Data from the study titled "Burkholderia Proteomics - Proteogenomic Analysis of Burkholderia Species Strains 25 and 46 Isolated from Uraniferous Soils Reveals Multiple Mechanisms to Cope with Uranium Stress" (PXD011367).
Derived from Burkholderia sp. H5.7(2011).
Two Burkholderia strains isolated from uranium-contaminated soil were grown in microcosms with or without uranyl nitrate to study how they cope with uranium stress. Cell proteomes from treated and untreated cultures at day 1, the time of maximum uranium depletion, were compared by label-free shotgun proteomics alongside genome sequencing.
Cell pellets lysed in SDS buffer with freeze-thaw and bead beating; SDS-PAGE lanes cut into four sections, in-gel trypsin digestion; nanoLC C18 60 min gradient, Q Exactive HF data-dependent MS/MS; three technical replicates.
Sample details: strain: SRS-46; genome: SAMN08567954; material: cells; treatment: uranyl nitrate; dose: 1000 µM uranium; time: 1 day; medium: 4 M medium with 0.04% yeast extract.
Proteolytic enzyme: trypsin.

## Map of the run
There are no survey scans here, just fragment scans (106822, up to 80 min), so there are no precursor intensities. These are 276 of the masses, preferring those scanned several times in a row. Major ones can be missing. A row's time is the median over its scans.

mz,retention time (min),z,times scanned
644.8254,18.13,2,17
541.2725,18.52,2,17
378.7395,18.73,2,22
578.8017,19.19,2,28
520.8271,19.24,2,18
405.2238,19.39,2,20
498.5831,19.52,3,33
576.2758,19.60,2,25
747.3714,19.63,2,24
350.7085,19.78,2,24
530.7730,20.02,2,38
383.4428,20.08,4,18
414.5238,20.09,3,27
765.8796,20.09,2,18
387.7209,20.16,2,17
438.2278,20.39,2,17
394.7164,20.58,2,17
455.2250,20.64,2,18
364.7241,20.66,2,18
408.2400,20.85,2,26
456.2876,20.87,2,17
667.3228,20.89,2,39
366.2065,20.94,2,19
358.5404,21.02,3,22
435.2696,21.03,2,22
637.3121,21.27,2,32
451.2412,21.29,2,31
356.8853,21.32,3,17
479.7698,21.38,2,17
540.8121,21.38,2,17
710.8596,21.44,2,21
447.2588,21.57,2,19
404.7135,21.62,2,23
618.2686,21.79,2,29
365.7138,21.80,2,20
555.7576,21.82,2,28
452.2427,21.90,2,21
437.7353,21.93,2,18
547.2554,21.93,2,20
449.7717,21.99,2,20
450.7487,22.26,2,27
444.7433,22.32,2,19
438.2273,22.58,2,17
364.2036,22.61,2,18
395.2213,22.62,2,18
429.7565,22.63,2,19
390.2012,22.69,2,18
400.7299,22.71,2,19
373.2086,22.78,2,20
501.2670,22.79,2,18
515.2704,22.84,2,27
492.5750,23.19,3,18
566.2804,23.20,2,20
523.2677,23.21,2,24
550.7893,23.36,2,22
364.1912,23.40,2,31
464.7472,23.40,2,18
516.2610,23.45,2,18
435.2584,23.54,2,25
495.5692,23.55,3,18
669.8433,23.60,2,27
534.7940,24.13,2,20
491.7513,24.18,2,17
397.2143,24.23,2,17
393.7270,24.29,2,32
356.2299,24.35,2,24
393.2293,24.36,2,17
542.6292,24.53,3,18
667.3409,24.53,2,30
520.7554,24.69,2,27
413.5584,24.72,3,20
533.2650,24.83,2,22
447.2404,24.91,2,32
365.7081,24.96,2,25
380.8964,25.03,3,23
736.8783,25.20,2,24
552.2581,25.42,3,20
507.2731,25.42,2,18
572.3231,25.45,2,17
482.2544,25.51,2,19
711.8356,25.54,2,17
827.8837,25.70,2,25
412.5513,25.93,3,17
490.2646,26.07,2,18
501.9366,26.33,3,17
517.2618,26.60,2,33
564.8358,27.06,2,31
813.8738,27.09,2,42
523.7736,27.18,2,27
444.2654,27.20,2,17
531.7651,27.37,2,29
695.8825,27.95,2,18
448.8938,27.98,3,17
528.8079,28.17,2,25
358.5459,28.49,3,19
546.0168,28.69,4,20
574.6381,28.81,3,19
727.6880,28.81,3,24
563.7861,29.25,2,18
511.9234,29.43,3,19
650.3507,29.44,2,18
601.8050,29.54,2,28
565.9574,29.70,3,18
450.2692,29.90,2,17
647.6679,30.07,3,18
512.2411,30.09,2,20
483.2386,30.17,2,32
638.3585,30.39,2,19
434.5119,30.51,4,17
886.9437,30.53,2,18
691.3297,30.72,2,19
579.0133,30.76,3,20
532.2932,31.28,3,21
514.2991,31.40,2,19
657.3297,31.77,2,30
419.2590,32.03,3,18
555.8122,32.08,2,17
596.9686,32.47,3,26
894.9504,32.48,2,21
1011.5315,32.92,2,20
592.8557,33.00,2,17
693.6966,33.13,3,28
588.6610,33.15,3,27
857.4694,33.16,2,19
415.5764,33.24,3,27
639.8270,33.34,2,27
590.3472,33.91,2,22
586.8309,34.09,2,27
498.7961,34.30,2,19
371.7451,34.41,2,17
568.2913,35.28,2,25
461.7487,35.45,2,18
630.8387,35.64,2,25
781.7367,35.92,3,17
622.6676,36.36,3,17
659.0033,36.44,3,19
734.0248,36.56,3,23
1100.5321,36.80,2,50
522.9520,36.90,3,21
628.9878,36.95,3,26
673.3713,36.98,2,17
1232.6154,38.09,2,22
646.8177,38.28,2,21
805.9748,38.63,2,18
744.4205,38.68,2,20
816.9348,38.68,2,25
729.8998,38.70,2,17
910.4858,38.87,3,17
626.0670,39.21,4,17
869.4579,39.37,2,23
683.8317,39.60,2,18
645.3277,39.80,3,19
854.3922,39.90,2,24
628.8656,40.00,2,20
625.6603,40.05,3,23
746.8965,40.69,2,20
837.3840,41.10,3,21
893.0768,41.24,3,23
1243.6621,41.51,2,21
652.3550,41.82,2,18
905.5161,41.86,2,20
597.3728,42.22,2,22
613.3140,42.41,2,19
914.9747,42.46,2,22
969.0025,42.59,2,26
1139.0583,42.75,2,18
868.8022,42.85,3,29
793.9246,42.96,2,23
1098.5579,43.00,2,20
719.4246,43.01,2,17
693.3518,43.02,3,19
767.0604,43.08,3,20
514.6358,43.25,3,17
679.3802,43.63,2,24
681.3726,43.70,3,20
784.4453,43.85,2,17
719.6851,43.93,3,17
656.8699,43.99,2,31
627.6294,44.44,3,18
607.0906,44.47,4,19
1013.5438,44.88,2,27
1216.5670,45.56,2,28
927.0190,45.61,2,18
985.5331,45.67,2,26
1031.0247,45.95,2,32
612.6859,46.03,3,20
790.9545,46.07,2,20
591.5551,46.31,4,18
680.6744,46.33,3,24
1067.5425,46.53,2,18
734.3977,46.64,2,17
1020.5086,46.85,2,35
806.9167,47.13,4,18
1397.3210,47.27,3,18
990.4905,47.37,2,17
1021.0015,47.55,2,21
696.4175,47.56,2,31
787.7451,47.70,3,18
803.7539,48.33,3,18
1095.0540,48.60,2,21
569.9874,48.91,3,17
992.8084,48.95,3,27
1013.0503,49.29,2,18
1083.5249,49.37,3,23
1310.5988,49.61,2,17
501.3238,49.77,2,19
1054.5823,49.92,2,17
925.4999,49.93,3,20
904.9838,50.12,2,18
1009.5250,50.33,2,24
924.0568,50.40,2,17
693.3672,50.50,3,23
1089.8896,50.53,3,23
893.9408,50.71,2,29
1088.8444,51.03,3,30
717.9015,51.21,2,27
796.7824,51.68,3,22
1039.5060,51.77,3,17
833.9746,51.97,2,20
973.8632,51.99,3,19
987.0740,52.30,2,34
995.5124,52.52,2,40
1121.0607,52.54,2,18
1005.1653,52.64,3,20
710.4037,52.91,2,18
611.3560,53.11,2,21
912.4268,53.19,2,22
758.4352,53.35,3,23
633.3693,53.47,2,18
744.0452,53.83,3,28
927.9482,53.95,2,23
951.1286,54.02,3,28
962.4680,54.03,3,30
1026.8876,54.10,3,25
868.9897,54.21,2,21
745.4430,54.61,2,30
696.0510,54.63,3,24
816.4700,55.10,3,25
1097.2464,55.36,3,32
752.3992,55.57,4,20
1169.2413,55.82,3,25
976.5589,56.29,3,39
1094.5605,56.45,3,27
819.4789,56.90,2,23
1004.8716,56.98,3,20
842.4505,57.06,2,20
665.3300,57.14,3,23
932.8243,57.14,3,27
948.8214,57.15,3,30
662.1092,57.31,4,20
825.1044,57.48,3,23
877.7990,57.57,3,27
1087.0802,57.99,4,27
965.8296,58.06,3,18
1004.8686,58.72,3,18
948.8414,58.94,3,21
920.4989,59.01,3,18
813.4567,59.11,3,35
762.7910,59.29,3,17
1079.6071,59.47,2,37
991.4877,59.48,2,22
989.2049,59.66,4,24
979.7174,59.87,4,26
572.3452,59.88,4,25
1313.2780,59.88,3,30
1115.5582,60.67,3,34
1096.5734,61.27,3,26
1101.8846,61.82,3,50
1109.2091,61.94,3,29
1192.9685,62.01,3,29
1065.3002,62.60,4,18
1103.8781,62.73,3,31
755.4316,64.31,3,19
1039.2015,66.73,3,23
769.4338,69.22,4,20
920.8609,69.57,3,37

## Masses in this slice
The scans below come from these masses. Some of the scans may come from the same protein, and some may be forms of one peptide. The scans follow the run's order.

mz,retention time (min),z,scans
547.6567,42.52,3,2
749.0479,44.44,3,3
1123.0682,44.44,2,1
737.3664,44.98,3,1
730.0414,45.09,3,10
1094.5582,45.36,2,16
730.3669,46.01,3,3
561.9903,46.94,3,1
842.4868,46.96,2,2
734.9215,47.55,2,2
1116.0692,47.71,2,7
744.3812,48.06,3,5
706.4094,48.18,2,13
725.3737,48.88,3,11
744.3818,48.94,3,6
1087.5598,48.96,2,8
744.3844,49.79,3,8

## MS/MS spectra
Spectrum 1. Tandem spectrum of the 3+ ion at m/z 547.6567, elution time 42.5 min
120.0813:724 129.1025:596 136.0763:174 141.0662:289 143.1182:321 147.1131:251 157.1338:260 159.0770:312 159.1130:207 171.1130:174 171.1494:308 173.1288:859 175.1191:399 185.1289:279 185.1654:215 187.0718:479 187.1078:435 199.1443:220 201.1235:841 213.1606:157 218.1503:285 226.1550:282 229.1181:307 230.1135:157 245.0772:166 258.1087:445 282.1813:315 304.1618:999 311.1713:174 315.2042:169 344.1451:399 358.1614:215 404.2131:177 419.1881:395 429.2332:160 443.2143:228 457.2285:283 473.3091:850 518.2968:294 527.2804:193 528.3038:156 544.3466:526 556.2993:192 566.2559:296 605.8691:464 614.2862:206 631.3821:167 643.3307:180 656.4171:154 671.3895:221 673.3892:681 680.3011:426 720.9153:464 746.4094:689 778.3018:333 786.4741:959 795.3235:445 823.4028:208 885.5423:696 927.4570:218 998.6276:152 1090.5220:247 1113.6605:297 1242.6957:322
Peak identities:
| m/z | ion |
|---|---|
| 129.1025 | y1-H2O |
| 147.1131 | y1 |
| 173.1288 | a2 |
| 201.1235 | b2 |
| 282.1813 | b3-H2O |
| 344.1451 | internal VED |
| 358.1614 | internal EDI |
| 443.2143 | internal VVED |
| 457.2285 | internal VEDI |
| 473.3091 | y4 |
| 528.3038 | b5 |
| 544.3466 | y5 |
| 643.3307 | b6 |
| 671.3895 | y12²⁺ |
| 673.3892 | y6 |
| 720.9153 | y13²⁺ |
| 786.4741 | y7 |
| 885.5423 | y8 |
| 998.6276 | y9 |
| 1113.6605 | y10 |
| 1242.6957 | y11 |
Possible sequences:
1. LSVVEDIVLEAPKTK (99%)
Protein: a variant or close relative of Large ribosomal subunit protein uL4 (rplD, A0A095FSX4, Burkholderia cepacia)

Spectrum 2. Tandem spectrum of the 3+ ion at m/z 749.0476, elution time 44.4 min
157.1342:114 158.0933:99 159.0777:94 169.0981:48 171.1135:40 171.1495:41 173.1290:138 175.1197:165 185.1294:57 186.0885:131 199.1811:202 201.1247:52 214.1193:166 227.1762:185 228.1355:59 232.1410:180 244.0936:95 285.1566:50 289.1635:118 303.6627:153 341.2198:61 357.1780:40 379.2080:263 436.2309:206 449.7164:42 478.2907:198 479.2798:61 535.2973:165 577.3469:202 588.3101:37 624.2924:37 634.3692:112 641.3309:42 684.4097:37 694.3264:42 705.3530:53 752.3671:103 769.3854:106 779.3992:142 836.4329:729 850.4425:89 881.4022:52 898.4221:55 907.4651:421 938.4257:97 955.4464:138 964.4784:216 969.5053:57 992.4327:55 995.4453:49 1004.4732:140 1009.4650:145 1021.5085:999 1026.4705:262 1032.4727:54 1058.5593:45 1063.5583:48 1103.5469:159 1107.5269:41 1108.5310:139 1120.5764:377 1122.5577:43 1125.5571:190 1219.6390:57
Peak identities:
| m/z | ion |
|---|---|
| 158.0933 | y1-NH3 |
| 159.0777 | internal AS |
| 171.1135 | internal AV |
| 175.1197 | y1 |
| 186.0885 | internal GQ |
| 199.1811 | a2 |
| 214.1193 | internal VN |
| 227.1762 | b2 |
| 228.1355 | internal LN |
| 232.1410 | y2 |
| 244.0936 | internal NE |
| 285.1566 | internal VNA |
| 341.2198 | b3 |
| 357.1780 | internal LNE |
| 379.2080 | y3 |
| 577.3469 | y5 |
| 624.2924 | b6-NH3 |
| 641.3309 | b6 |
| 752.3671 | b7-NH3 |
| 769.3854 | b7 |
| 836.4329 | y7 |
| 881.4022 | b8-NH3 |
| 898.4221 | b8 |
| 907.4651 | y8 |
| 938.4257 | b9-NH3 |
| 955.4464 | b9 |
| 1004.4732 | y9-NH3 |
| 1009.4650 | b10-NH3 |
| 1021.5085 | y9 |
| 1103.5469 | y10-NH3 |
| 1108.5310 | b11-NH3 |
| 1120.5764 | y10 |
| 1125.5571 | b11 |
| 1219.6390 | y11 |
Possible sequences:
1. LLNENGQEGAVVNASD[Carbamidomethyl]VVFGR (30%)
2. something else (70%)
Protein: Large ribosomal subunit protein uL4 (rplD, A0A095FSX4, Burkholderia cepacia), if the peptide is right

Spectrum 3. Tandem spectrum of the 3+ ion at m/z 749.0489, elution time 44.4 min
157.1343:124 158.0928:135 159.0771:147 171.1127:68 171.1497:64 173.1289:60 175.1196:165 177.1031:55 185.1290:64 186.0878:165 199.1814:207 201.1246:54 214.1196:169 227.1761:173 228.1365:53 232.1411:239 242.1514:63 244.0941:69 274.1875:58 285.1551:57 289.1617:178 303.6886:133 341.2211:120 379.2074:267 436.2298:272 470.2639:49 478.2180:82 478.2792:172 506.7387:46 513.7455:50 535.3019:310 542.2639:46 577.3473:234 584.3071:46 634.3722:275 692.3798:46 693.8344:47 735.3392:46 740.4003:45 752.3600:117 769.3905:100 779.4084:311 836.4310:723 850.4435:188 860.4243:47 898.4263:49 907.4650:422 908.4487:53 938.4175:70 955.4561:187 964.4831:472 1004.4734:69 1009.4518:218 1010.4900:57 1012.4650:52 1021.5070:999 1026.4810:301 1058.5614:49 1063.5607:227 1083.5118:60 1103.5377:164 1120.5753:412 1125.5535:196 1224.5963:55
Peak identities:
| m/z | ion |
|---|---|
| 158.0928 | y1-NH3 |
| 159.0771 | internal AS |
| 171.1127 | internal AV |
| 175.1196 | y1 |
| 186.0878 | internal GQ |
| 199.1814 | a2 |
| 214.1196 | internal VN |
| 227.1761 | b2 |
| 228.1365 | internal LN |
| 232.1411 | y2 |
| 244.0941 | internal NE |
| 285.1551 | internal VNA |
| 341.2211 | b3 |
| 379.2074 | y3 |
| 470.2639 | b4 |
| 478.2792 | y4 |
| 577.3473 | y5 |
| 584.3071 | b5 |
| 752.3600 | b7-NH3 |
| 769.3905 | b7 |
| 836.4310 | y7 |
| 898.4263 | b8 |
| 907.4650 | y8 |
| 938.4175 | b9-NH3 |
| 955.4561 | b9 |
| 1004.4734 | y9-NH3 |
| 1009.4518 | b10-NH3 |
| 1021.5070 | y9 |
| 1026.4810 | b10 |
| 1103.5377 | y10-NH3 |
| 1120.5753 | y10 |
| 1125.5535 | b11 |
Possible sequences:
1. LLNENGQEGAVVNASD[Carbamidomethyl]VVFGR (50%)
2. something else (50%)
Protein: Large ribosomal subunit protein uL4 (rplD, A0A095FSX4, Burkholderia cepacia), if the peptide is right

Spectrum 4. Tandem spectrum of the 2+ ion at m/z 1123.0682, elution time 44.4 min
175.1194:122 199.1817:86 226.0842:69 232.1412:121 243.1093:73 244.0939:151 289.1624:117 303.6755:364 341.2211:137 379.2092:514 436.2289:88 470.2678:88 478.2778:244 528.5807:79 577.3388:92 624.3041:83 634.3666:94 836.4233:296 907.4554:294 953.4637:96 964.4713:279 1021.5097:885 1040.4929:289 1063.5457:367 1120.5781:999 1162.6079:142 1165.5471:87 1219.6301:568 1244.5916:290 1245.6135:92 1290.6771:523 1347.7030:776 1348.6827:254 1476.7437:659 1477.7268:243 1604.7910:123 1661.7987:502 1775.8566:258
Peak identities:
| m/z | ion |
|---|---|
| 175.1194 | y1 |
| 199.1817 | a2 |
| 226.0842 | internal NE-H2O |
| 232.1412 | y2 |
| 244.0939 | internal NE |
| 341.2211 | b3 |
| 379.2092 | y3 |
| 470.2678 | b4 |
| 478.2778 | y4 |
| 577.3388 | y5 |
| 624.3041 | b6-NH3 |
| 836.4233 | y7 |
| 907.4554 | y8 |
| 1021.5097 | y9 |
| 1120.5781 | y10 |
| 1219.6301 | y11 |
| 1290.6771 | y12 |
| 1347.7030 | y13 |
| 1476.7437 | y14 |
| 1604.7910 | y15 |
| 1661.7987 | y16 |
| 1775.8566 | y17 |
Possible sequences:
1. LLNENGQEGAVVNASD[Carbamidomethyl]VVFGR (70%)
2. something else (30%)
Protein: Large ribosomal subunit protein uL4 (rplD, A0A095FSX4, Burkholderia cepacia), if the peptide is right

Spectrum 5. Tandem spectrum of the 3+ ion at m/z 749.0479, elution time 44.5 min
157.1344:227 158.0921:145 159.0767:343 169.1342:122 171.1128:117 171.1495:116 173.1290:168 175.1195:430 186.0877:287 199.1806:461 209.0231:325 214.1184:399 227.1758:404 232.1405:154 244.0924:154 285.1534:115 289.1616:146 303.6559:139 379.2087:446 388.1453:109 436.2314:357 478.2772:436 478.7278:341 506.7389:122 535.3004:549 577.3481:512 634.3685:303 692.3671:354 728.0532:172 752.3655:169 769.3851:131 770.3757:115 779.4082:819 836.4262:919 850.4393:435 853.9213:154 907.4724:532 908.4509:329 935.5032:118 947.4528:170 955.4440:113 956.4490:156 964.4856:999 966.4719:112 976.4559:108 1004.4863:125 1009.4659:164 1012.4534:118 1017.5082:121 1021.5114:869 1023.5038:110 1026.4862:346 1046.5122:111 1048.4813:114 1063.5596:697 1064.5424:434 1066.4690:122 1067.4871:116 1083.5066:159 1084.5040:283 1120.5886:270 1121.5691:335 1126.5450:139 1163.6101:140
Peak identities:
| m/z | ion |
|---|---|
| 158.0921 | y1-NH3 |
| 159.0767 | internal AS |
| 171.1128 | internal AV |
| 175.1195 | y1 |
| 186.0877 | internal GQ |
| 199.1806 | a2 |
| 214.1184 | internal VN |
| 227.1758 | b2 |
| 232.1405 | y2 |
| 244.0924 | internal NE |
| 285.1534 | internal VNA |
| 379.2087 | y3 |
| 388.1453 | internal NASD |
| 478.2772 | y4 |
| 577.3481 | y5 |
| 692.3671 | y6 |
| 752.3655 | b7-NH3 |
| 769.3851 | b7 |
| 779.4082 | y7 |
| 850.4393 | y8 |
| 947.4528 | y9-NH3 |
| 955.4440 | b8 |
| 964.4856 | y9 |
| 1012.4534 | b9 |
| 1046.5122 | y10-NH3 |
| 1063.5596 | y10 |
| 1066.4690 | b10-NH3 |
| 1083.5066 | b10 |
Possible sequences:
1. LLNENGQE[Carbamidomethyl]GAVVNASDVVFGR (70%)
2. LLNE[Carbamidomethyl]NGQEGAVVNASDVVFGR (5%)
3. something else (25%)
Protein: Large ribosomal subunit protein uL4 (rplD, A0A095FSX4, Burkholderia cepacia), if the peptide is right

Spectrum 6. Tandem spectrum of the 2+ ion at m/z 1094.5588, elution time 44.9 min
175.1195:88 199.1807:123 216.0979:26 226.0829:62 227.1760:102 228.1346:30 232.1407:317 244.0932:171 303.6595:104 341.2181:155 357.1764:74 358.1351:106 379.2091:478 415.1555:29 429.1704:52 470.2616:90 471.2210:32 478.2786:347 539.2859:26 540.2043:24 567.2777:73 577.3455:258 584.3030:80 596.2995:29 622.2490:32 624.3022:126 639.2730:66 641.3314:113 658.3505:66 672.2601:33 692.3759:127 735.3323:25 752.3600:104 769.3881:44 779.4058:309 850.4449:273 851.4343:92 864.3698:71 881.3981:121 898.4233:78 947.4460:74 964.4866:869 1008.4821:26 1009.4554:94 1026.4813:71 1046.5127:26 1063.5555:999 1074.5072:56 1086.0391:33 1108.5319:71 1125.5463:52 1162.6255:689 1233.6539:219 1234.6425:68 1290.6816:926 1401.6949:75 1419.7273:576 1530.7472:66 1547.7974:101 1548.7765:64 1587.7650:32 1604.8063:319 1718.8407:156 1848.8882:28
Peak identities:
| m/z | ion |
|---|---|
| 175.1195 | y1 |
| 199.1807 | a2 |
| 216.0979 | internal NE-CO |
| 226.0829 | internal NE-H2O |
| 227.1760 | b2 |
| 228.1346 | internal LN |
| 232.1407 | y2 |
| 244.0932 | internal NE |
| 341.2181 | b3 |
| 357.1764 | internal LNE |
| 358.1351 | internal NEN |
| 379.2091 | y3 |
| 415.1555 | internal NENG |
| 429.1704 | internal ENGQ |
| 470.2616 | b4 |
| 471.2210 | internal LNEN |
| 478.2786 | y4 |
| 567.2777 | b5-NH3 |
| 577.3455 | y5 |
| 584.3030 | b5 |
| 624.3022 | b6-NH3 |
| 641.3314 | b6 |
| 692.3759 | y6 |
| 752.3600 | b7-NH3 |
| 769.3881 | b7 |
| 779.4058 | y7 |
| 850.4449 | y8 |
| 881.3981 | b8-NH3 |
| 898.4233 | b8 |
| 964.4866 | y9 |
| 1008.4821 | b10-H2O |
| 1009.4554 | b10-NH3 |
| 1026.4813 | b10 |
| 1063.5555 | y10 |
| 1086.0391 | prec-NH3²⁺ |
| 1108.5319 | b11-NH3 |
| 1125.5463 | b11 |
| 1162.6255 | y11 |
| 1233.6539 | y12 |
| 1290.6816 | y13 |
| 1419.7273 | y14 |
| 1530.7472 | y15-NH3 |
| 1547.7974 | y15 |
| 1587.7650 | y16-NH3 |
| 1604.8063 | y16 |
| 1718.8407 | y17 |
Possible sequences:
1. LLNENGQEGAVVNASDVVFGR (99%)
Protein: Large ribosomal subunit protein uL4 (rplD, A0A095FSX4, Burkholderia cepacia)

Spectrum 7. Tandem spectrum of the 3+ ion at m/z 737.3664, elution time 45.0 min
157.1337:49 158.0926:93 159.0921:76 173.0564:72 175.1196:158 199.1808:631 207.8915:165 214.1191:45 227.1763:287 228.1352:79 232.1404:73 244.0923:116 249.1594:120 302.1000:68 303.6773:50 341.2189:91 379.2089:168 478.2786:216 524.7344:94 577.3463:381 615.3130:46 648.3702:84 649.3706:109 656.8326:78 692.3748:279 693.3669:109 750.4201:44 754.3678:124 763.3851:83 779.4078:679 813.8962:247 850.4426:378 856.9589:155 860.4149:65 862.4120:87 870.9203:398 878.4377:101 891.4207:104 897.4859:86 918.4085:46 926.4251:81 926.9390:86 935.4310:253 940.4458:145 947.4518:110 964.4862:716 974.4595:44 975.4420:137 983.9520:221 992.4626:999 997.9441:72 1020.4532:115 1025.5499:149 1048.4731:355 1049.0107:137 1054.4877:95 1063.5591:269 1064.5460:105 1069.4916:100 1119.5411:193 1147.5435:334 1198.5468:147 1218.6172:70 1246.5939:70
Relative to scan 6, the neutral mass is about 21.97 Da heavier. Recurring here: that scan's y3, y4, y5, y6, y7, y8, y9 and y10. Moved by the same mass: that scan's b10 to 1048.4731, b11 to 1147.5435.
Peak identities:
| m/z | ion |
|---|---|
| 158.0926 | y1-NH3 |
| 175.1196 | y1 |
| 199.1808 | a2 |
| 214.1191 | internal VN |
| 227.1763 | b2 |
| 228.1352 | internal LN |
| 232.1404 | y2 |
| 244.0923 | internal NE |
| 341.2189 | b3 |
| 379.2089 | y3 |
| 478.2786 | y4 |
| 577.3463 | y5 |
| 692.3748 | y6 |
| 779.4078 | y7 |
| 813.8962 | y16²⁺ |
| 850.4426 | y8 |
| 862.4120 | y17-NH3²⁺ |
| 870.9203 | y17²⁺ |
| 935.4310 | y18²⁺ |
| 947.4518 | y9-NH3 |
| 964.4862 | y9 |
| 983.9520 | y19-NH3²⁺ |
| 992.4626 | y19²⁺ |
| 1048.4731 | b10 |
| 1049.0107 | y20²⁺ |
| 1063.5591 | y10 |
| 1119.5411 | a11 |
| 1147.5435 | b11 |
Possible sequences:
1. LLNENGQEGAVVNASDVVFGR + a sodium ion in place of a proton (+21.982 Da) (site open) (90%)
Protein: Large ribosomal subunit protein uL4 (rplD, A0A095FSX4, Burkholderia cepacia)

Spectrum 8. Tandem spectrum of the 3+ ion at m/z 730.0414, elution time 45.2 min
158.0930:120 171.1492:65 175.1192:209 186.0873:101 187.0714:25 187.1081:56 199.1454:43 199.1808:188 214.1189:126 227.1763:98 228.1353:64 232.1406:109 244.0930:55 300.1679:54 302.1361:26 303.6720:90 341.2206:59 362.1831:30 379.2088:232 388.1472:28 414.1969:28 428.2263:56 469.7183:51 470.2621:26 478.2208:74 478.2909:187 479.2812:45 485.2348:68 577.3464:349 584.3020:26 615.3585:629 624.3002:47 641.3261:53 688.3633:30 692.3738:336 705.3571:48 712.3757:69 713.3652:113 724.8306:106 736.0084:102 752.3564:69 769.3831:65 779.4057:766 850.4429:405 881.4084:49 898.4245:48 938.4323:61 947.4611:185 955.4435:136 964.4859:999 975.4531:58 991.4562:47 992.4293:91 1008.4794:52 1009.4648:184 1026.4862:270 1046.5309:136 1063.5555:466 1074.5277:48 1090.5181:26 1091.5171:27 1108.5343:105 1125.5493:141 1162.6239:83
Same neutral mass as scan 6, at another charge and at about the same time. Recurring here: scan 6's y3, y5, y6, y7, y8, y9, y10 and y11.
Peak identities:
| m/z | ion |
|---|---|
| 158.0930 | y1-NH3 |
| 171.1492 | internal VV-CO |
| 175.1192 | y1 |
| 186.0873 | internal GQ |
| 187.0714 | internal EG |
| 199.1454 | internal VV |
| 199.1808 | a2 |
| 214.1189 | internal VN |
| 227.1763 | b2 |
| 228.1353 | internal LN |
| 232.1406 | y2 |
| 244.0930 | internal NE |
| 302.1361 | internal SDV |
| 341.2206 | b3 |
| 362.1831 | y3-NH3 |
| 379.2088 | y3 |
| 388.1472 | internal NASD |
| 470.2621 | b4 |
| 577.3464 | y5 |
| 584.3020 | b5 |
| 624.3002 | b6-NH3 |
| 641.3261 | b6 |
| 692.3738 | y6 |
| 752.3564 | b7-NH3 |
| 769.3831 | b7 |
| 779.4057 | y7 |
| 850.4429 | y8 |
| 881.4084 | b8-NH3 |
| 898.4245 | b8 |
| 947.4611 | y9-NH3 |
| 955.4435 | b9 |
| 964.4859 | y9 |
| 1008.4794 | b10-H2O |
| 1009.4648 | b10-NH3 |
| 1026.4862 | b10 |
| 1046.5309 | y10-NH3 |
| 1063.5555 | y10 |
| 1108.5343 | b11-NH3 |
| 1125.5493 | b11 |
| 1162.6239 | y11 |
Possible sequences:
1. LLNENGQEGAVVNASDVVFGR (99%)
Protein: Large ribosomal subunit protein uL4 (rplD, A0A095FSX4, Burkholderia cepacia)

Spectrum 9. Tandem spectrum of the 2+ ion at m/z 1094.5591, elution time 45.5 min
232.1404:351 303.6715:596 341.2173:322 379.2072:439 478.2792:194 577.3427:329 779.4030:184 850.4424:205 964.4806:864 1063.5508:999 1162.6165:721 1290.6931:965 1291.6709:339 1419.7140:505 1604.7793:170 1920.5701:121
The same precursor as scan 6. Shared peaks include that scan's y7, y8, y9, y10, y11, y13, y14 and y16.
Peak identities:
| m/z | ion |
|---|---|
| 232.1404 | y2 |
| 341.2173 | b3 |
| 379.2072 | y3 |
| 478.2792 | y4 |
| 577.3427 | y5 |
| 779.4030 | y7 |
| 850.4424 | y8 |
| 964.4806 | y9 |
| 1063.5508 | y10 |
| 1162.6165 | y11 |
| 1290.6931 | y13 |
| 1419.7140 | y14 |
| 1604.7793 | y16 |
Possible sequences:
1. LLNENGQEGAVVNASDVVFGR (99%)
Protein: Large ribosomal subunit protein uL4 (rplD, A0A095FSX4, Burkholderia cepacia)

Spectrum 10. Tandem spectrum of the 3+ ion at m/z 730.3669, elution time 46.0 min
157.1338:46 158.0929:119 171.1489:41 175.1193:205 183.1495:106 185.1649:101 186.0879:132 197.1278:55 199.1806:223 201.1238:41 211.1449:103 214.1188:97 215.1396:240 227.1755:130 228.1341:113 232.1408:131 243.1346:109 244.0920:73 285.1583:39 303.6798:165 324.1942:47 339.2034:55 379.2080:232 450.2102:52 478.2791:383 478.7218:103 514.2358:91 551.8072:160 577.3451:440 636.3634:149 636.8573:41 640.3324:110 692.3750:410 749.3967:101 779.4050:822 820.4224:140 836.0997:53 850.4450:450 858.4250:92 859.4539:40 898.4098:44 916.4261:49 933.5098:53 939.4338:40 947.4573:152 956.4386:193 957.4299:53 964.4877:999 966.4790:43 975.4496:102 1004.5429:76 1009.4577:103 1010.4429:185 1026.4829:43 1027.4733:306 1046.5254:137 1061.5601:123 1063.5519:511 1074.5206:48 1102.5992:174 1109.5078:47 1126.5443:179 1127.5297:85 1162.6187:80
Relative to scan 9, this peptide measures about 0.98 Da heavier. Shared peaks include scan 9's y3, y4, y5, y7, y8, y9, y10 and y11.
Peak identities:
| m/z | ion |
|---|---|
| 158.0929 | y1-NH3 |
| 175.1193 | y1 |
| 186.0879 | internal GQ |
| 199.1806 | a2 |
| 214.1188 | internal VN |
| 227.1755 | b2 |
| 228.1341 | internal LN |
| 232.1408 | y2 |
| 244.0920 | internal NE |
| 285.1583 | internal VNA |
| 324.1942 | b3-NH3 |
| 379.2080 | y3 |
| 478.2791 | y4 |
| 577.3451 | y5 |
| 692.3750 | y6 |
| 779.4050 | y7 |
| 850.4450 | y8 |
| 916.4261 | y18-NH3²⁺ |
| 947.4573 | y9-NH3 |
| 956.4386 | b9 |
| 964.4877 | y9 |
| 1009.4577 | b10-H2O |
| 1010.4429 | b10-NH3 |
| 1027.4733 | b10 |
| 1046.5254 | y10-NH3 |
| 1063.5519 | y10 |
| 1109.5078 | b11-NH3 |
| 1126.5443 | b11 |
| 1162.6187 | y11 |
Possible sequences:
1. LLNEN[Deamidated]GQEGAVVNASDVVFGR (80%)
2. LLN[Deamidated]ENGQEGAVVNASDVVFGR (10%)
Protein: Large ribosomal subunit protein uL4 (rplD, A0A095FSX4, Burkholderia cepacia)

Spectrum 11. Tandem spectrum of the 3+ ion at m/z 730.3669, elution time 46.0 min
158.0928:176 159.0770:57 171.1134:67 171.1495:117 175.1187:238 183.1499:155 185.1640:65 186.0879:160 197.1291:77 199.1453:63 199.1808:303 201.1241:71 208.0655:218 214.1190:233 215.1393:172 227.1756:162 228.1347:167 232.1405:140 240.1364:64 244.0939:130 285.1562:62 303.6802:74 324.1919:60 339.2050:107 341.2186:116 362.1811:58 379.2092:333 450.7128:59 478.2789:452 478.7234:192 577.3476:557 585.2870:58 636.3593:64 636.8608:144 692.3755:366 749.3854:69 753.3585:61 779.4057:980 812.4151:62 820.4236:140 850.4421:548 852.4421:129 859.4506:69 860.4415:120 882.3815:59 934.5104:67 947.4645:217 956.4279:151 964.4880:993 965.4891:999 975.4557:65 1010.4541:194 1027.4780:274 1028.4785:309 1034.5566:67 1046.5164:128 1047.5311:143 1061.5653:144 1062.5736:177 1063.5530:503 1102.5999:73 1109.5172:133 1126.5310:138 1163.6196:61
Relative to scan 9, the neutral mass is about 0.98 Da heavier. The peaks in common include scan 9's y2, y3, y4, y5, y7, y8, y9 and y10.
Peak identities:
| m/z | ion |
|---|---|
| 158.0928 | y1-NH3 |
| 159.0770 | internal AS |
| 171.1134 | internal AV |
| 171.1495 | internal VV-CO |
| 175.1187 | y1 |
| 186.0879 | internal GQ |
| 199.1453 | internal VV |
| 199.1808 | a2 |
| 214.1190 | internal VN |
| 227.1756 | b2 |
| 228.1347 | internal LN |
| 232.1405 | y2 |
| 244.0939 | internal NE |
| 285.1562 | internal VNA |
| 324.1919 | b3-NH3 |
| 341.2186 | b3 |
| 362.1811 | y3-NH3 |
| 379.2092 | y3 |
| 478.2789 | y4 |
| 577.3476 | y5 |
| 585.2870 | b5 |
| 692.3755 | y6 |
| 779.4057 | y7 |
| 850.4421 | y8 |
| 882.3815 | b8-NH3 |
| 947.4645 | y9-NH3 |
| 956.4279 | b9 |
| 964.4880 | y9 |
| 965.4891 | y9+i |
| 1010.4541 | b10-NH3 |
| 1027.4780 | b10 |
| 1028.4785 | b10+i |
| 1046.5164 | y10-NH3 |
| 1063.5530 | y10 |
| 1109.5172 | b11-NH3 |
| 1126.5310 | b11 |
Possible sequences:
1. LLNEN[Deamidated]GQEGAVVNASDVVFGR (95%)
Protein: Large ribosomal subunit protein uL4 (rplD, A0A095FSX4, Burkholderia cepacia)

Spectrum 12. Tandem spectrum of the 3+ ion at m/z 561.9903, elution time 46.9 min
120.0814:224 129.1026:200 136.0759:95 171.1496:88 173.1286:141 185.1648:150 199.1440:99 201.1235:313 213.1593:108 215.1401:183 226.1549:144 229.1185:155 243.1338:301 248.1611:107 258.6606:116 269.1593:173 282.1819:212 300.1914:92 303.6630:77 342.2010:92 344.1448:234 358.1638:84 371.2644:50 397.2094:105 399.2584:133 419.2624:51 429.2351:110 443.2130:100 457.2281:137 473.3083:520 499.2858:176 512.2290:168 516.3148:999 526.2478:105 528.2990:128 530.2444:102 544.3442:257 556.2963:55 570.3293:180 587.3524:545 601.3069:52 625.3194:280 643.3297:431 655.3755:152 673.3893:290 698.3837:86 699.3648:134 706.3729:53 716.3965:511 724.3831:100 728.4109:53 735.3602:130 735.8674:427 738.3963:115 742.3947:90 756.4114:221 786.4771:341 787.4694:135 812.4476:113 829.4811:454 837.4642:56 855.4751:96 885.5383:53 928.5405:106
Relative to scan 1, the neutral mass is about 43.00 Da heavier. The peaks in common include scan 1's b2, b5 and b6. Moved by the same mass: scan 1's y4 to 516.3148, y5 to 587.3524, y6 to 716.3965, y7 to 829.4811, y8 to 928.5405.
Peak identities:
| m/z | ion |
|---|---|
| 129.1026 | y1-H2O |
| 171.1496 | internal VV-CO |
| 173.1286 | a2 |
| 185.1648 | internal IV-CO |
| 199.1440 | internal VV |
| 201.1235 | b2 |
| 213.1593 | internal IV |
| 215.1401 | internal LE-CO |
| 229.1185 | internal VE |
| 243.1338 | internal LE |
| 248.1611 | y2 |
| 258.6606 | y4²⁺ |
| 269.1593 | internal PK[Carbamyl] |
| 282.1819 | b3-H2O |
| 300.1914 | b3 |
| 342.2010 | internal VLE |
| 344.1448 | internal VED |
| 358.1638 | internal EDI |
| 371.2644 | a4 |
| 399.2584 | b4 |
| 419.2624 | y3 |
| 443.2130 | internal VVED |
| 457.2281 | internal VEDI |
| 499.2858 | y4-NH3 |
| 516.3148 | y4 |
| 528.2990 | b5 |
| 570.3293 | y5-NH3 |
| 587.3524 | y5 |
| 625.3194 | b6-H2O |
| 643.3297 | b6 |
| 698.3837 | y6-H2O |
| 699.3648 | y6-NH3 |
| 716.3965 | y6 |
| 738.3963 | b7-H2O |
| 756.4114 | b7 |
| 812.4476 | y7-NH3 |
| 829.4811 | y7 |
| 837.4642 | b8-H2O |
| 855.4751 | b8 |
| 928.5405 | y8 |
Possible sequences:
1. LSVVEDIVLEAPK[Carbamyl]TK (90%)
Protein: a variant or close relative of Large ribosomal subunit protein uL4 (rplD, A0A095FSX4, Burkholderia cepacia)

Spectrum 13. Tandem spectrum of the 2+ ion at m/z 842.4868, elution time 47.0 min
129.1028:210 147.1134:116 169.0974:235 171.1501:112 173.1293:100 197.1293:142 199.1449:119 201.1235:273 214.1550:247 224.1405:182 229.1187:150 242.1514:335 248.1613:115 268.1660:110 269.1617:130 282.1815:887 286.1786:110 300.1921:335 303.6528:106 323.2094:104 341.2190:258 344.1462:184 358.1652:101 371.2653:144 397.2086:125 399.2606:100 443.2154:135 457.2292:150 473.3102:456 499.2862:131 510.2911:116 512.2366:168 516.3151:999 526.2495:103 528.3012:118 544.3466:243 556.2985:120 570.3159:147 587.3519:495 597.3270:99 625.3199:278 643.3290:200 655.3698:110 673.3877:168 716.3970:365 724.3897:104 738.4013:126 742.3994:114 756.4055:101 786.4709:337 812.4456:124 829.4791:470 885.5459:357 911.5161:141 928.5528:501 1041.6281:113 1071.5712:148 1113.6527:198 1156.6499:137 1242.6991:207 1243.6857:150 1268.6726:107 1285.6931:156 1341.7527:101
The same neutral mass as scan 12, at another charge and at about the same time. The peaks in common include scan 12's b6, b7, y2, y4, y5, y6, y7 and y8.
Peak identities:
| m/z | ion |
|---|---|
| 129.1028 | y1-H2O |
| 147.1134 | y1 |
| 169.0974 | internal AP |
| 171.1501 | internal VV-CO |
| 173.1293 | a2 |
| 199.1449 | internal VV |
| 201.1235 | b2 |
| 229.1187 | internal VE |
| 248.1613 | y2 |
| 268.1660 | internal SVV-H2O |
| 269.1617 | internal PK[Carbamyl] |
| 282.1815 | b3-H2O |
| 286.1786 | internal SVV |
| 300.1921 | b3 |
| 344.1462 | internal VED |
| 371.2653 | a4 |
| 399.2606 | b4 |
| 443.2154 | internal VVED |
| 457.2292 | internal VEDI |
| 499.2862 | y4-NH3 |
| 510.2911 | b5-H2O |
| 516.3151 | y4 |
| 528.3012 | b5 |
| 570.3159 | y5-NH3 |
| 587.3519 | y5 |
| 625.3199 | b6-H2O |
| 643.3290 | b6 |
| 716.3970 | y6 |
| 738.4013 | b7-H2O |
| 756.4055 | b7 |
| 812.4456 | y7-NH3 |
| 829.4791 | y7 |
| 911.5161 | y8-NH3 |
| 928.5528 | y8 |
| 1041.6281 | y9 |
| 1156.6499 | y10 |
| 1268.6726 | y11-NH3 |
| 1285.6931 | y11 |
Possible sequences:
1. LSVVEDIVLEAPK[Carbamyl]TK (90%)
Protein: a variant or close relative of Large ribosomal subunit protein uL4 (rplD, A0A095FSX4, Burkholderia cepacia)

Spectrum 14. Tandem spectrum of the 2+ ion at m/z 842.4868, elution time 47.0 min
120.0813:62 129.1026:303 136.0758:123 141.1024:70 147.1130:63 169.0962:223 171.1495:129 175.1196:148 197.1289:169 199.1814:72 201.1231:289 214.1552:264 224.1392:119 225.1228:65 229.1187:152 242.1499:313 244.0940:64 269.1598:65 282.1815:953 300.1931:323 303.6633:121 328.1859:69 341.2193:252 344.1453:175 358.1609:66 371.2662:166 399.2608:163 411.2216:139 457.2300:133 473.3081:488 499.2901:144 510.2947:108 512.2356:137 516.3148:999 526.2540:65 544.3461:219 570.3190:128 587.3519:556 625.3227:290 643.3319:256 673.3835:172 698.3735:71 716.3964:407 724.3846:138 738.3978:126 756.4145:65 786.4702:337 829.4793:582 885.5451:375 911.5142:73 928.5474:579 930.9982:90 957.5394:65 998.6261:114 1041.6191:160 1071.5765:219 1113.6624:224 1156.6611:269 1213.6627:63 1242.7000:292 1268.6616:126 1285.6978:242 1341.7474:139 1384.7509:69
Same precursor as scan 13 and at about the same time. The peaks in common include scan 13's y4, y5, y6, y7, y8, y9, y10 and y11.
Peak identities:
| m/z | ion |
|---|---|
| 129.1026 | y1-H2O |
| 141.1024 | internal AP-CO |
| 147.1130 | y1 |
| 169.0962 | internal AP |
| 201.1231 | b2 |
| 229.1187 | internal VE |
| 269.1598 | internal PK[Carbamyl] |
| 282.1815 | b3-H2O |
| 300.1931 | b3 |
| 328.1859 | internal VVE |
| 344.1453 | internal VED |
| 358.1609 | internal EDI |
| 371.2662 | a4 |
| 399.2608 | b4 |
| 411.2216 | internal LEAP |
| 457.2300 | internal VEDI |
| 499.2901 | y4-NH3 |
| 510.2947 | b5-H2O |
| 516.3148 | y4 |
| 570.3190 | y5-NH3 |
| 587.3519 | y5 |
| 625.3227 | b6-H2O |
| 643.3319 | b6 |
| 716.3964 | y6 |
| 738.3978 | b7-H2O |
| 756.4145 | b7 |
| 829.4793 | y7 |
| 911.5142 | y8-NH3 |
| 928.5474 | y8 |
| 1041.6191 | y9 |
| 1156.6611 | y10 |
| 1268.6616 | y11-NH3 |
| 1285.6978 | y11 |
Possible sequences:
1. LSVVEDIVLEAPK[Carbamyl]TK (90%)
Protein: a variant or close relative of Large ribosomal subunit protein uL4 (rplD, A0A095FSX4, Burkholderia cepacia)

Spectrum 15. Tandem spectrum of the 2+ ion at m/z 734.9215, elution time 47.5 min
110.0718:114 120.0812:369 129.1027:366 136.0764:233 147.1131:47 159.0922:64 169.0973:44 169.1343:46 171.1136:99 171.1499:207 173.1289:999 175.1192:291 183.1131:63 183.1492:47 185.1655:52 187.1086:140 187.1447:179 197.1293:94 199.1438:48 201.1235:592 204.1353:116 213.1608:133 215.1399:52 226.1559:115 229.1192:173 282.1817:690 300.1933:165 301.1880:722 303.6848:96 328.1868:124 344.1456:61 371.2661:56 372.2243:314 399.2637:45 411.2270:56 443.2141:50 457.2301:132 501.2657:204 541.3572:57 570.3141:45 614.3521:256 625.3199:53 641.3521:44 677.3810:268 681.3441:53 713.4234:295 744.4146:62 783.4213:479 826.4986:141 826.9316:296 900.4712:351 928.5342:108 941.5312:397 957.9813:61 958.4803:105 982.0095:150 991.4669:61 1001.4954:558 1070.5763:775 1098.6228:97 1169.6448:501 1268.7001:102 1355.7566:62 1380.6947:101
Peak identities: nothing assigned
Possible sequences: no reliable match

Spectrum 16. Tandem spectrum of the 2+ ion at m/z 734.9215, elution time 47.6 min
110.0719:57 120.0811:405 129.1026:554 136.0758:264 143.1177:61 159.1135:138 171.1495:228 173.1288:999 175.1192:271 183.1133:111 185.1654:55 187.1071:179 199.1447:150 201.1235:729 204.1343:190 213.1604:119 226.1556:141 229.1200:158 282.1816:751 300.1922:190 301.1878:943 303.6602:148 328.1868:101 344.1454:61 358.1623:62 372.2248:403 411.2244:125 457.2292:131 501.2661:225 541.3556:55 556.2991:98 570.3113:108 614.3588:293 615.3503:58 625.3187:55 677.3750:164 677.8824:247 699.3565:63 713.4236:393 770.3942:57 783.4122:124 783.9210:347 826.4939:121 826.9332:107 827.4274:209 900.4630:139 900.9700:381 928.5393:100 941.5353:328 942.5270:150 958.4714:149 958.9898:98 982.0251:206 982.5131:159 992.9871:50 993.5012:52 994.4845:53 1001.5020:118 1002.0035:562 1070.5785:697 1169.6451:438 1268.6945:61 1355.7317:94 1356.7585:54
Peak identities: nothing assigned
Possible sequences: not identified

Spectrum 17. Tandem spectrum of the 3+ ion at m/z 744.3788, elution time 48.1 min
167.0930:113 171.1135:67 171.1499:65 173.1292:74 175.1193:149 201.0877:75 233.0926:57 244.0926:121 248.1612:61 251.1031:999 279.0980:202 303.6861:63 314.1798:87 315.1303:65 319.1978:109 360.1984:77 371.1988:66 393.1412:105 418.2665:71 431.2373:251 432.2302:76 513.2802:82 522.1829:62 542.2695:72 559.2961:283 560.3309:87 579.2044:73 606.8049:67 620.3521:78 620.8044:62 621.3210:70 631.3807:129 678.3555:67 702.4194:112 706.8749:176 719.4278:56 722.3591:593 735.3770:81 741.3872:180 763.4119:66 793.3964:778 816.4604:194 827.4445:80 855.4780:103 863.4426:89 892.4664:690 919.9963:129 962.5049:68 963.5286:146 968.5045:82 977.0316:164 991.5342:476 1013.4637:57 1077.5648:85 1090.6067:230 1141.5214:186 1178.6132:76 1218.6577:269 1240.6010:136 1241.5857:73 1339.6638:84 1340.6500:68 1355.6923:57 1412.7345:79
Peak identities:
| m/z | ion |
|---|---|
| 171.1135 | internal VA |
| 175.1193 | y1 |
| 201.0877 | internal EA |
| 244.0926 | internal NE |
| 251.1031 | a2 |
| 279.0980 | b2 |
| 315.1303 | internal NEA |
| 360.1984 | y3 |
| 393.1412 | b3 |
| 431.2373 | y4 |
| 522.1829 | b4 |
| 542.2695 | y5-NH3 |
| 559.2961 | y5 |
| 620.8044 | b10²⁺ |
| 706.8749 | y12²⁺ |
| 722.3591 | y6 |
| 763.4119 | y13²⁺ |
| 793.3964 | y7 |
| 855.4780 | y15²⁺ |
| 892.4664 | y8 |
| 919.9963 | y16²⁺ |
| 968.5045 | y17-NH3²⁺ |
| 977.0316 | y17²⁺ |
| 991.5342 | y9 |
| 1013.4637 | b8 |
| 1090.6067 | y10 |
| 1141.5214 | b9 |
| 1218.6577 | y11 |
| 1240.6010 | b10 |
| 1339.6638 | b11 |
| 1412.7345 | y12 |
Possible sequences:
1. DYNEALIH[Carbamidomethyl]QVVVAYQANAR (75%)
2. something else (25%)
Protein: Large ribosomal subunit protein uL4 (rplD, A0A095FSX4, Burkholderia cepacia), if the peptide is right

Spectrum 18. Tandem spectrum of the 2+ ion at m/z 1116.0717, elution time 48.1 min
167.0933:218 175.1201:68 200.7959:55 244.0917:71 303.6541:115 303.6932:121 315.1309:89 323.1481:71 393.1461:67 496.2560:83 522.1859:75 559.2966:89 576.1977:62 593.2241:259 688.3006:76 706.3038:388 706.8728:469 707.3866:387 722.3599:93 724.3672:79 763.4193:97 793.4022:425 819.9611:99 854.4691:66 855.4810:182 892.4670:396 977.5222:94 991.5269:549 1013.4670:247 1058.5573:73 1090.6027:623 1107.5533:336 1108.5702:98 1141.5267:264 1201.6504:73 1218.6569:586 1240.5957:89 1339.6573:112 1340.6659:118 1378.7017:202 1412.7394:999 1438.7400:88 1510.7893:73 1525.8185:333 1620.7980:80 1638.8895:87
Peak identities:
| m/z | ion |
|---|---|
| 175.1201 | y1 |
| 244.0917 | internal NE |
| 315.1309 | internal NEA |
| 323.1481 | internal H[Carbamidomethyl]Q |
| 393.1461 | b3 |
| 522.1859 | b4 |
| 559.2966 | y5 |
| 576.1977 | b5-NH3 |
| 593.2241 | b5 |
| 688.3006 | b6-H2O |
| 706.3038 | b6 |
| 706.8728 | y12²⁺ |
| 722.3599 | y6 |
| 763.4193 | y13²⁺ |
| 793.4022 | y7 |
| 819.9611 | y14²⁺ |
| 855.4810 | y15²⁺ |
| 892.4670 | y8 |
| 991.5269 | y9 |
| 1013.4670 | b8 |
| 1058.5573 | y18²⁺ |
| 1090.6027 | y10 |
| 1107.5533 | prec-NH3²⁺ |
| 1141.5267 | b9 |
| 1201.6504 | y11-NH3 |
| 1218.6569 | y11 |
| 1240.5957 | b10 |
| 1339.6573 | b11 |
| 1340.6659 | b11+i |
| 1412.7394 | y12 |
| 1438.7400 | b12 |
| 1525.8185 | y13 |
| 1638.8895 | y14 |
Possible sequences:
1. DYNEALIH[Carbamidomethyl]QVVVAYQANAR (90%)
Protein: Large ribosomal subunit protein uL4 (rplD, A0A095FSX4, Burkholderia cepacia)

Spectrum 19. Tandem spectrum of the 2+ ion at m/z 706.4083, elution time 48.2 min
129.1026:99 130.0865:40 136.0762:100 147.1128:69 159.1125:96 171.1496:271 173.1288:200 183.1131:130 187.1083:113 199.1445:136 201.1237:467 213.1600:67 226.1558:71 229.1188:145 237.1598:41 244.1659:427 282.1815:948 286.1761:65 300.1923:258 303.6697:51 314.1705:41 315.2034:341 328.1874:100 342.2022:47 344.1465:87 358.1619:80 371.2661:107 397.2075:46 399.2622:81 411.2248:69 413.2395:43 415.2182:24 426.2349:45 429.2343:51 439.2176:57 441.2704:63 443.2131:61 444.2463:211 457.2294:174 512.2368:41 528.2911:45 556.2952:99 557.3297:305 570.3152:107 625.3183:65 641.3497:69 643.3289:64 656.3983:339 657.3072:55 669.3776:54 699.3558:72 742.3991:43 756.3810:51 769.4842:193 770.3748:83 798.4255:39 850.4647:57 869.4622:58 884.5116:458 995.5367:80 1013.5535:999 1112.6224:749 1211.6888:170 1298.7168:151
Relative to scan 1, this peptide measures about 229.15 Da lighter. The peaks in common include that scan's b2, b6 and y1. Shifted by that mass: that scan's y4 to 244.1659 (y2 here), y5 to 315.2034 (y3 here), y6 to 444.2463 (y4 here), y7 to 557.3297 (y5 here), y8 to 656.3983 (y6 here).
Peak identities:
| m/z | ion |
|---|---|
| 129.1026 | y1-H2O |
| 130.0865 | y1-NH3 |
| 147.1128 | y1 |
| 159.1125 | internal SV-CO |
| 171.1496 | internal VV-CO |
| 173.1288 | a2 |
| 183.1131 | b2-H2O |
| 187.1083 | internal SV |
| 199.1445 | internal VV |
| 201.1237 | b2 |
| 213.1600 | internal IV |
| 226.1558 | y2-H2O |
| 229.1188 | internal VE |
| 244.1659 | y2 |
| 282.1815 | b3-H2O |
| 286.1761 | internal SVV |
| 300.1923 | b3 |
| 314.1705 | internal LEA |
| 315.2034 | y3 |
| 328.1874 | internal VVE |
| 342.2022 | internal VLE |
| 344.1465 | internal VED |
| 358.1619 | internal EDI |
| 371.2661 | a4 |
| 399.2622 | b4 |
| 411.2248 | internal LEAP |
| 413.2395 | internal VLEA |
| 415.2182 | internal SVVE |
| 426.2349 | y4-H2O |
| 441.2704 | internal DIVL |
| 443.2131 | internal VVED |
| 444.2463 | y4 |
| 457.2294 | internal VEDI |
| 557.3297 | y5 |
| 625.3183 | b6-H2O |
| 641.3497 | y12-NH3²⁺ |
| 643.3289 | b6 |
| 656.3983 | y6 |
| 769.4842 | y7 |
| 884.5116 | y8 |
| 995.5367 | y9-H2O |
| 1013.5535 | y9 |
| 1112.6224 | y10 |
| 1211.6888 | y11 |
| 1298.7168 | y12 |
Possible sequences:
1. LSVVEDIVLEAPK (99%)
Protein: a variant or close relative of Large ribosomal subunit protein uL4 (rplD, A0A095FSX4, Burkholderia cepacia)

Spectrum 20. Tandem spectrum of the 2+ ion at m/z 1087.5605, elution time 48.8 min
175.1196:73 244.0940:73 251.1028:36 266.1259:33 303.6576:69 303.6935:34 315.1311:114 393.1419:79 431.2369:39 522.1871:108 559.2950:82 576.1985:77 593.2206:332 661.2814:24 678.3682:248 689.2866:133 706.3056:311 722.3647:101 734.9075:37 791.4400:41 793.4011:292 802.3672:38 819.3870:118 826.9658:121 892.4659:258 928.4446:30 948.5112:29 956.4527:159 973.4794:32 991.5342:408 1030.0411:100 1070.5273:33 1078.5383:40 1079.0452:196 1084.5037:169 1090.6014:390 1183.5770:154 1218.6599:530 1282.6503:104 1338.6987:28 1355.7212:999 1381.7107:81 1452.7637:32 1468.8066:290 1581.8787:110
Compared with scan 18, this peptide measures about 57.02 Da lighter. Recurring here: that scan's y1, y5, y6, y7, y8, y9, y10 and y11. Moved by the same mass: scan 18's b8 to 956.4527, b9 to 1084.5037, b10 to 1183.5770, b11 to 1282.6503, b12 to 1381.7107.
Peak identities:
| m/z | ion |
|---|---|
| 175.1196 | y1 |
| 244.0940 | internal NE |
| 251.1028 | a2 |
| 266.1259 | internal HQ |
| 315.1311 | internal NEA |
| 393.1419 | b3 |
| 431.2369 | y4 |
| 522.1871 | b4 |
| 559.2950 | y5 |
| 576.1985 | b5-NH3 |
| 593.2206 | b5 |
| 678.3682 | y12²⁺ |
| 689.2866 | b6-NH3 |
| 706.3056 | b6 |
| 722.3647 | y6 |
| 734.9075 | y13²⁺ |
| 791.4400 | y14²⁺ |
| 793.4011 | y7 |
| 802.3672 | b7-NH3 |
| 819.3870 | b7 |
| 826.9658 | y15²⁺ |
| 892.4659 | y8 |
| 948.5112 | y17²⁺ |
| 956.4527 | b8 |
| 991.5342 | y9 |
| 1030.0411 | y18²⁺ |
| 1079.0452 | prec-NH3²⁺ |
| 1084.5037 | b9 |
| 1090.6014 | y10 |
| 1183.5770 | b10 |
| 1218.6599 | y11 |
| 1282.6503 | b11 |
| 1338.6987 | y12-NH3 |
| 1355.7212 | y12 |
| 1381.7107 | b12 |
| 1452.7637 | b13 |
| 1468.8066 | y13 |
| 1581.8787 | y14 |
Possible sequences:
1. DYNEALIHQVVVAYQANAR (99%)
Protein: Large ribosomal subunit protein uL4 (rplD, A0A095FSX4, Burkholderia cepacia)

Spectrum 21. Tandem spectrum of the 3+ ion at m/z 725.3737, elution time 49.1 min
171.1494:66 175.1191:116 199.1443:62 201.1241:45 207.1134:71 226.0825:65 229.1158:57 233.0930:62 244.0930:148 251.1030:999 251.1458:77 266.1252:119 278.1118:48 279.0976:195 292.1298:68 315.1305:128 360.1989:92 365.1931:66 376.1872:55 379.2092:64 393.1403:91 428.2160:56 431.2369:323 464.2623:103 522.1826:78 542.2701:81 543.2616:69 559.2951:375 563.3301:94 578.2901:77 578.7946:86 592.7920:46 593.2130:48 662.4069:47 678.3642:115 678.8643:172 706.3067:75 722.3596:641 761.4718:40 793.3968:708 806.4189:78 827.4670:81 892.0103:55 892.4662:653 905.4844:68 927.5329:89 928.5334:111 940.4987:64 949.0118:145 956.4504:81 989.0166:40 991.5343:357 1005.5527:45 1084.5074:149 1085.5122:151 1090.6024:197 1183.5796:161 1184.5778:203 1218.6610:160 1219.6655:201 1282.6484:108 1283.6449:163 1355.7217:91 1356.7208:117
The same neutral mass as scan 20, in a different charge state and at about the same time. Recurring here: that scan's y6, y7, y8, y9, y10, y11, y12 and y12²⁺.
Peak identities:
| m/z | ion |
|---|---|
| 171.1494 | internal VV-CO |
| 175.1191 | y1 |
| 199.1443 | internal VV |
| 226.0825 | internal NE-H2O |
| 244.0930 | internal NE |
| 251.1030 | a2 |
| 266.1252 | internal HQ |
| 278.1118 | internal YN |
| 279.0976 | b2 |
| 292.1298 | internal YQ |
| 315.1305 | internal NEA |
| 360.1989 | y3 |
| 365.1931 | internal HQV |
| 379.2092 | internal IHQ |
| 393.1403 | b3 |
| 428.2160 | internal NEAL |
| 431.2369 | y4 |
| 464.2623 | internal HQVV |
| 522.1826 | b4 |
| 542.2701 | y5-NH3 |
| 559.2951 | y5 |
| 678.3642 | y12²⁺ |
| 678.8643 | y12²⁺+i |
| 706.3067 | b6 |
| 722.3596 | y6 |
| 793.3968 | y7 |
| 892.4662 | y8 |
| 956.4504 | b8 |
| 991.5343 | y9 |
| 1084.5074 | b9 |
| 1085.5122 | b9+i |
| 1090.6024 | y10 |
| 1183.5796 | b10 |
| 1184.5778 | b10+i |
| 1218.6610 | y11 |
| 1219.6655 | y11+i |
| 1282.6484 | b11 |
| 1283.6449 | b11+i |
| 1355.7217 | y12 |
| 1356.7208 | y12+i |
Possible sequences:
1. DYNEALIHQVVVAYQANAR (99%)
Protein: Large ribosomal subunit protein uL4 (rplD, A0A095FSX4, Burkholderia cepacia)

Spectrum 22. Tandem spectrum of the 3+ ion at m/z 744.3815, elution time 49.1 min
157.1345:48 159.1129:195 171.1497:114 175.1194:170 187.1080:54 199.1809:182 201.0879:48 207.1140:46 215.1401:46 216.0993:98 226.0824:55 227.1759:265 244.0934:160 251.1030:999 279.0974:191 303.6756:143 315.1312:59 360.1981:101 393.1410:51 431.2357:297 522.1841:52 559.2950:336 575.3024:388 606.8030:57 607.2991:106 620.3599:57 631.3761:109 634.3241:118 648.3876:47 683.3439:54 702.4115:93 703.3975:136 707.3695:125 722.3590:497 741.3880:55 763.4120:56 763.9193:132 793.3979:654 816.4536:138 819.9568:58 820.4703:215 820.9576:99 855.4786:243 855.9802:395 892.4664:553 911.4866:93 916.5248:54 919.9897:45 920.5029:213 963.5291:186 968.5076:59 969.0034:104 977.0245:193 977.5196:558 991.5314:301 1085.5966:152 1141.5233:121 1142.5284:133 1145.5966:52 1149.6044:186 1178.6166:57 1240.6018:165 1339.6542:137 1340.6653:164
Same neutral mass as scan 18, in a different charge state. Recurring here: scan 18's y5, y6, y7, y8, y9, y13²⁺, y14²⁺ and y15²⁺.
Peak identities:
| m/z | ion |
|---|---|
| 175.1194 | y1 |
| 199.1809 | internal LI-CO |
| 201.0879 | internal EA |
| 216.0993 | internal NE-CO |
| 226.0824 | internal NE-H2O |
| 227.1759 | internal LI |
| 244.0934 | internal NE |
| 251.1030 | a2 |
| 279.0974 | b2 |
| 315.1312 | internal NEA |
| 360.1981 | y3 |
| 393.1410 | b3 |
| 431.2357 | y4 |
| 522.1841 | b4 |
| 559.2950 | y5 |
| 722.3590 | y6 |
| 763.4120 | y13²⁺ |
| 793.3979 | y7 |
| 819.9568 | y14²⁺ |
| 855.4786 | y15²⁺ |
| 855.9802 | y15²⁺+i |
| 892.4664 | y8 |
| 911.4866 | y16-NH3²⁺ |
| 919.9897 | y16²⁺ |
| 968.5076 | y17-NH3²⁺ |
| 969.0034 | y17-NH3²⁺+i |
| 977.0245 | y17²⁺ |
| 991.5314 | y9 |
| 1141.5233 | b9 |
| 1142.5284 | b9+i |
| 1240.6018 | b10 |
| 1339.6542 | b11 |
| 1340.6653 | b11+i |
Possible sequences:
1. DYNEALIH[Carbamidomethyl]QVVVAYQANAR (70%)
2. something else (30%)
Protein: Large ribosomal subunit protein uL4 (rplD, A0A095FSX4, Burkholderia cepacia), if the peptide is right

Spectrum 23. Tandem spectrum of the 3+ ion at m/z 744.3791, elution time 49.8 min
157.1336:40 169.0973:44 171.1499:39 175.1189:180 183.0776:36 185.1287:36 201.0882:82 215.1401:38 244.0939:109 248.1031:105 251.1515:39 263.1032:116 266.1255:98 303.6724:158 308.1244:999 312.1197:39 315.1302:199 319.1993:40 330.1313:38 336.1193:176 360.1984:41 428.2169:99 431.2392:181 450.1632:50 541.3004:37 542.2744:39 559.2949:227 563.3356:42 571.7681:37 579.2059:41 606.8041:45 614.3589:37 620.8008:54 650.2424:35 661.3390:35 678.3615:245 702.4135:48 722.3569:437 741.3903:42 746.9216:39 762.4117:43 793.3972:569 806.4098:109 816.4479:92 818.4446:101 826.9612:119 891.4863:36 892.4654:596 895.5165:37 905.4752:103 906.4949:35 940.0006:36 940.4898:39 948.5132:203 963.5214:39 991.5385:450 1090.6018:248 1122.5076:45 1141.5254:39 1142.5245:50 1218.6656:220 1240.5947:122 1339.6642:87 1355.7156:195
The same neutral mass as scan 18, at another charge, but 2 min later. A modification may sit on another residue here, which would move the fragments between the two sites. Shared peaks include scan 18's y1, y5, y6, y7, y8, y9, y10 and y11.
Peak identities:
| m/z | ion |
|---|---|
| 157.1336 | internal AL-CO |
| 175.1189 | y1 |
| 183.0776 | internal EA-H2O |
| 185.1287 | internal AL |
| 201.0882 | internal EA |
| 244.0939 | internal NE |
| 251.1515 | internal IH |
| 266.1255 | internal HQ |
| 308.1244 | a2 |
| 315.1302 | internal NEA |
| 336.1193 | b2 |
| 360.1984 | y3 |
| 428.2169 | internal NEAL |
| 431.2392 | y4 |
| 450.1632 | b3 |
| 542.2744 | y5-NH3 |
| 559.2949 | y5 |
| 579.2059 | b4 |
| 620.8008 | b10²⁺ |
| 650.2424 | b5 |
| 661.3390 | b11-H2O²⁺ |
| 678.3615 | y12²⁺ |
| 722.3569 | y6 |
| 793.3972 | y7 |
| 818.4446 | y15-NH3²⁺ |
| 826.9612 | y15²⁺ |
| 891.4863 | y16²⁺ |
| 892.4654 | y8 |
| 940.0006 | y17-NH3²⁺ |
| 948.5132 | y17²⁺ |
| 991.5385 | y9 |
| 1090.6018 | y10 |
| 1141.5254 | b9 |
| 1142.5245 | b9+i |
| 1218.6656 | y11 |
| 1240.5947 | b10 |
| 1339.6642 | b11 |
| 1355.7156 | y12 |
Possible sequences:
1. D[Carbamidomethyl]YNEALIHQVVVAYQANAR (60%)
2. [Carbamidomethyl]-DYNEALIHQVVVAYQANAR (15%)
3. something else (25%)
Protein: Large ribosomal subunit protein uL4 (rplD, A0A095FSX4, Burkholderia cepacia), if the peptide is right

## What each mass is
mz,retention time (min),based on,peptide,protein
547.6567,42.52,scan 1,LSVVEDIVLEAPKTK,a variant or close relative of rplD
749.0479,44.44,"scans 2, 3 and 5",LLNENGQE[Carbamidomethyl]GAVVNASDVVFGR (uncertain),"rplD, if the peptide is right"
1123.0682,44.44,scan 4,LLNENGQEGAVVNASD[Carbamidomethyl]VVFGR (uncertain),"rplD, if the peptide is right"
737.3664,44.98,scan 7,LLNENGQEGAVVNASDVVFGR + a sodium ion in place of a proton (+21.982 Da) (site open),rplD
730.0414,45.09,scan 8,LLNENGQEGAVVNASDVVFGR,rplD
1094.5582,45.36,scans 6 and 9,LLNENGQEGAVVNASDVVFGR,rplD
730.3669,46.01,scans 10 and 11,LLNEN[Deamidated]GQEGAVVNASDVVFGR,rplD
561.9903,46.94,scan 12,LSVVEDIVLEAPK[Carbamyl]TK,a variant or close relative of rplD
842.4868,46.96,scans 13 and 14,LSVVEDIVLEAPK[Carbamyl]TK,a variant or close relative of rplD
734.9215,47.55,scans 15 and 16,not assigned,-
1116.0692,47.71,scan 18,DYNEALIH[Carbamidomethyl]QVVVAYQANAR,rplD
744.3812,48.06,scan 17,DYNEALIH[Carbamidomethyl]QVVVAYQANAR (uncertain),"rplD, if the peptide is right"
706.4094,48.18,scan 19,LSVVEDIVLEAPK,a variant or close relative of rplD
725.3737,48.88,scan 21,DYNEALIHQVVVAYQANAR,rplD
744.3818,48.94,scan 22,DYNEALIH[Carbamidomethyl]QVVVAYQANAR (uncertain),"rplD, if the peptide is right"
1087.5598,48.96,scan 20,DYNEALIHQVVVAYQANAR,rplD
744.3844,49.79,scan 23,D[Carbamidomethyl]YNEALIHQVVVAYQANAR (uncertain),"rplD, if the peptide is right"

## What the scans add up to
- Scans 1, 6, 7, 8, 9, 10, 11, 12, 13, 14, 18, 19, 20 and 21: 4 peptides of Large ribosomal subunit protein uL4 (rplD, A0A095FSX4, Burkholderia cepacia) or of its close relatives. Scans 2, 3, 4, 5, 17, 22 and 23 may belong here too.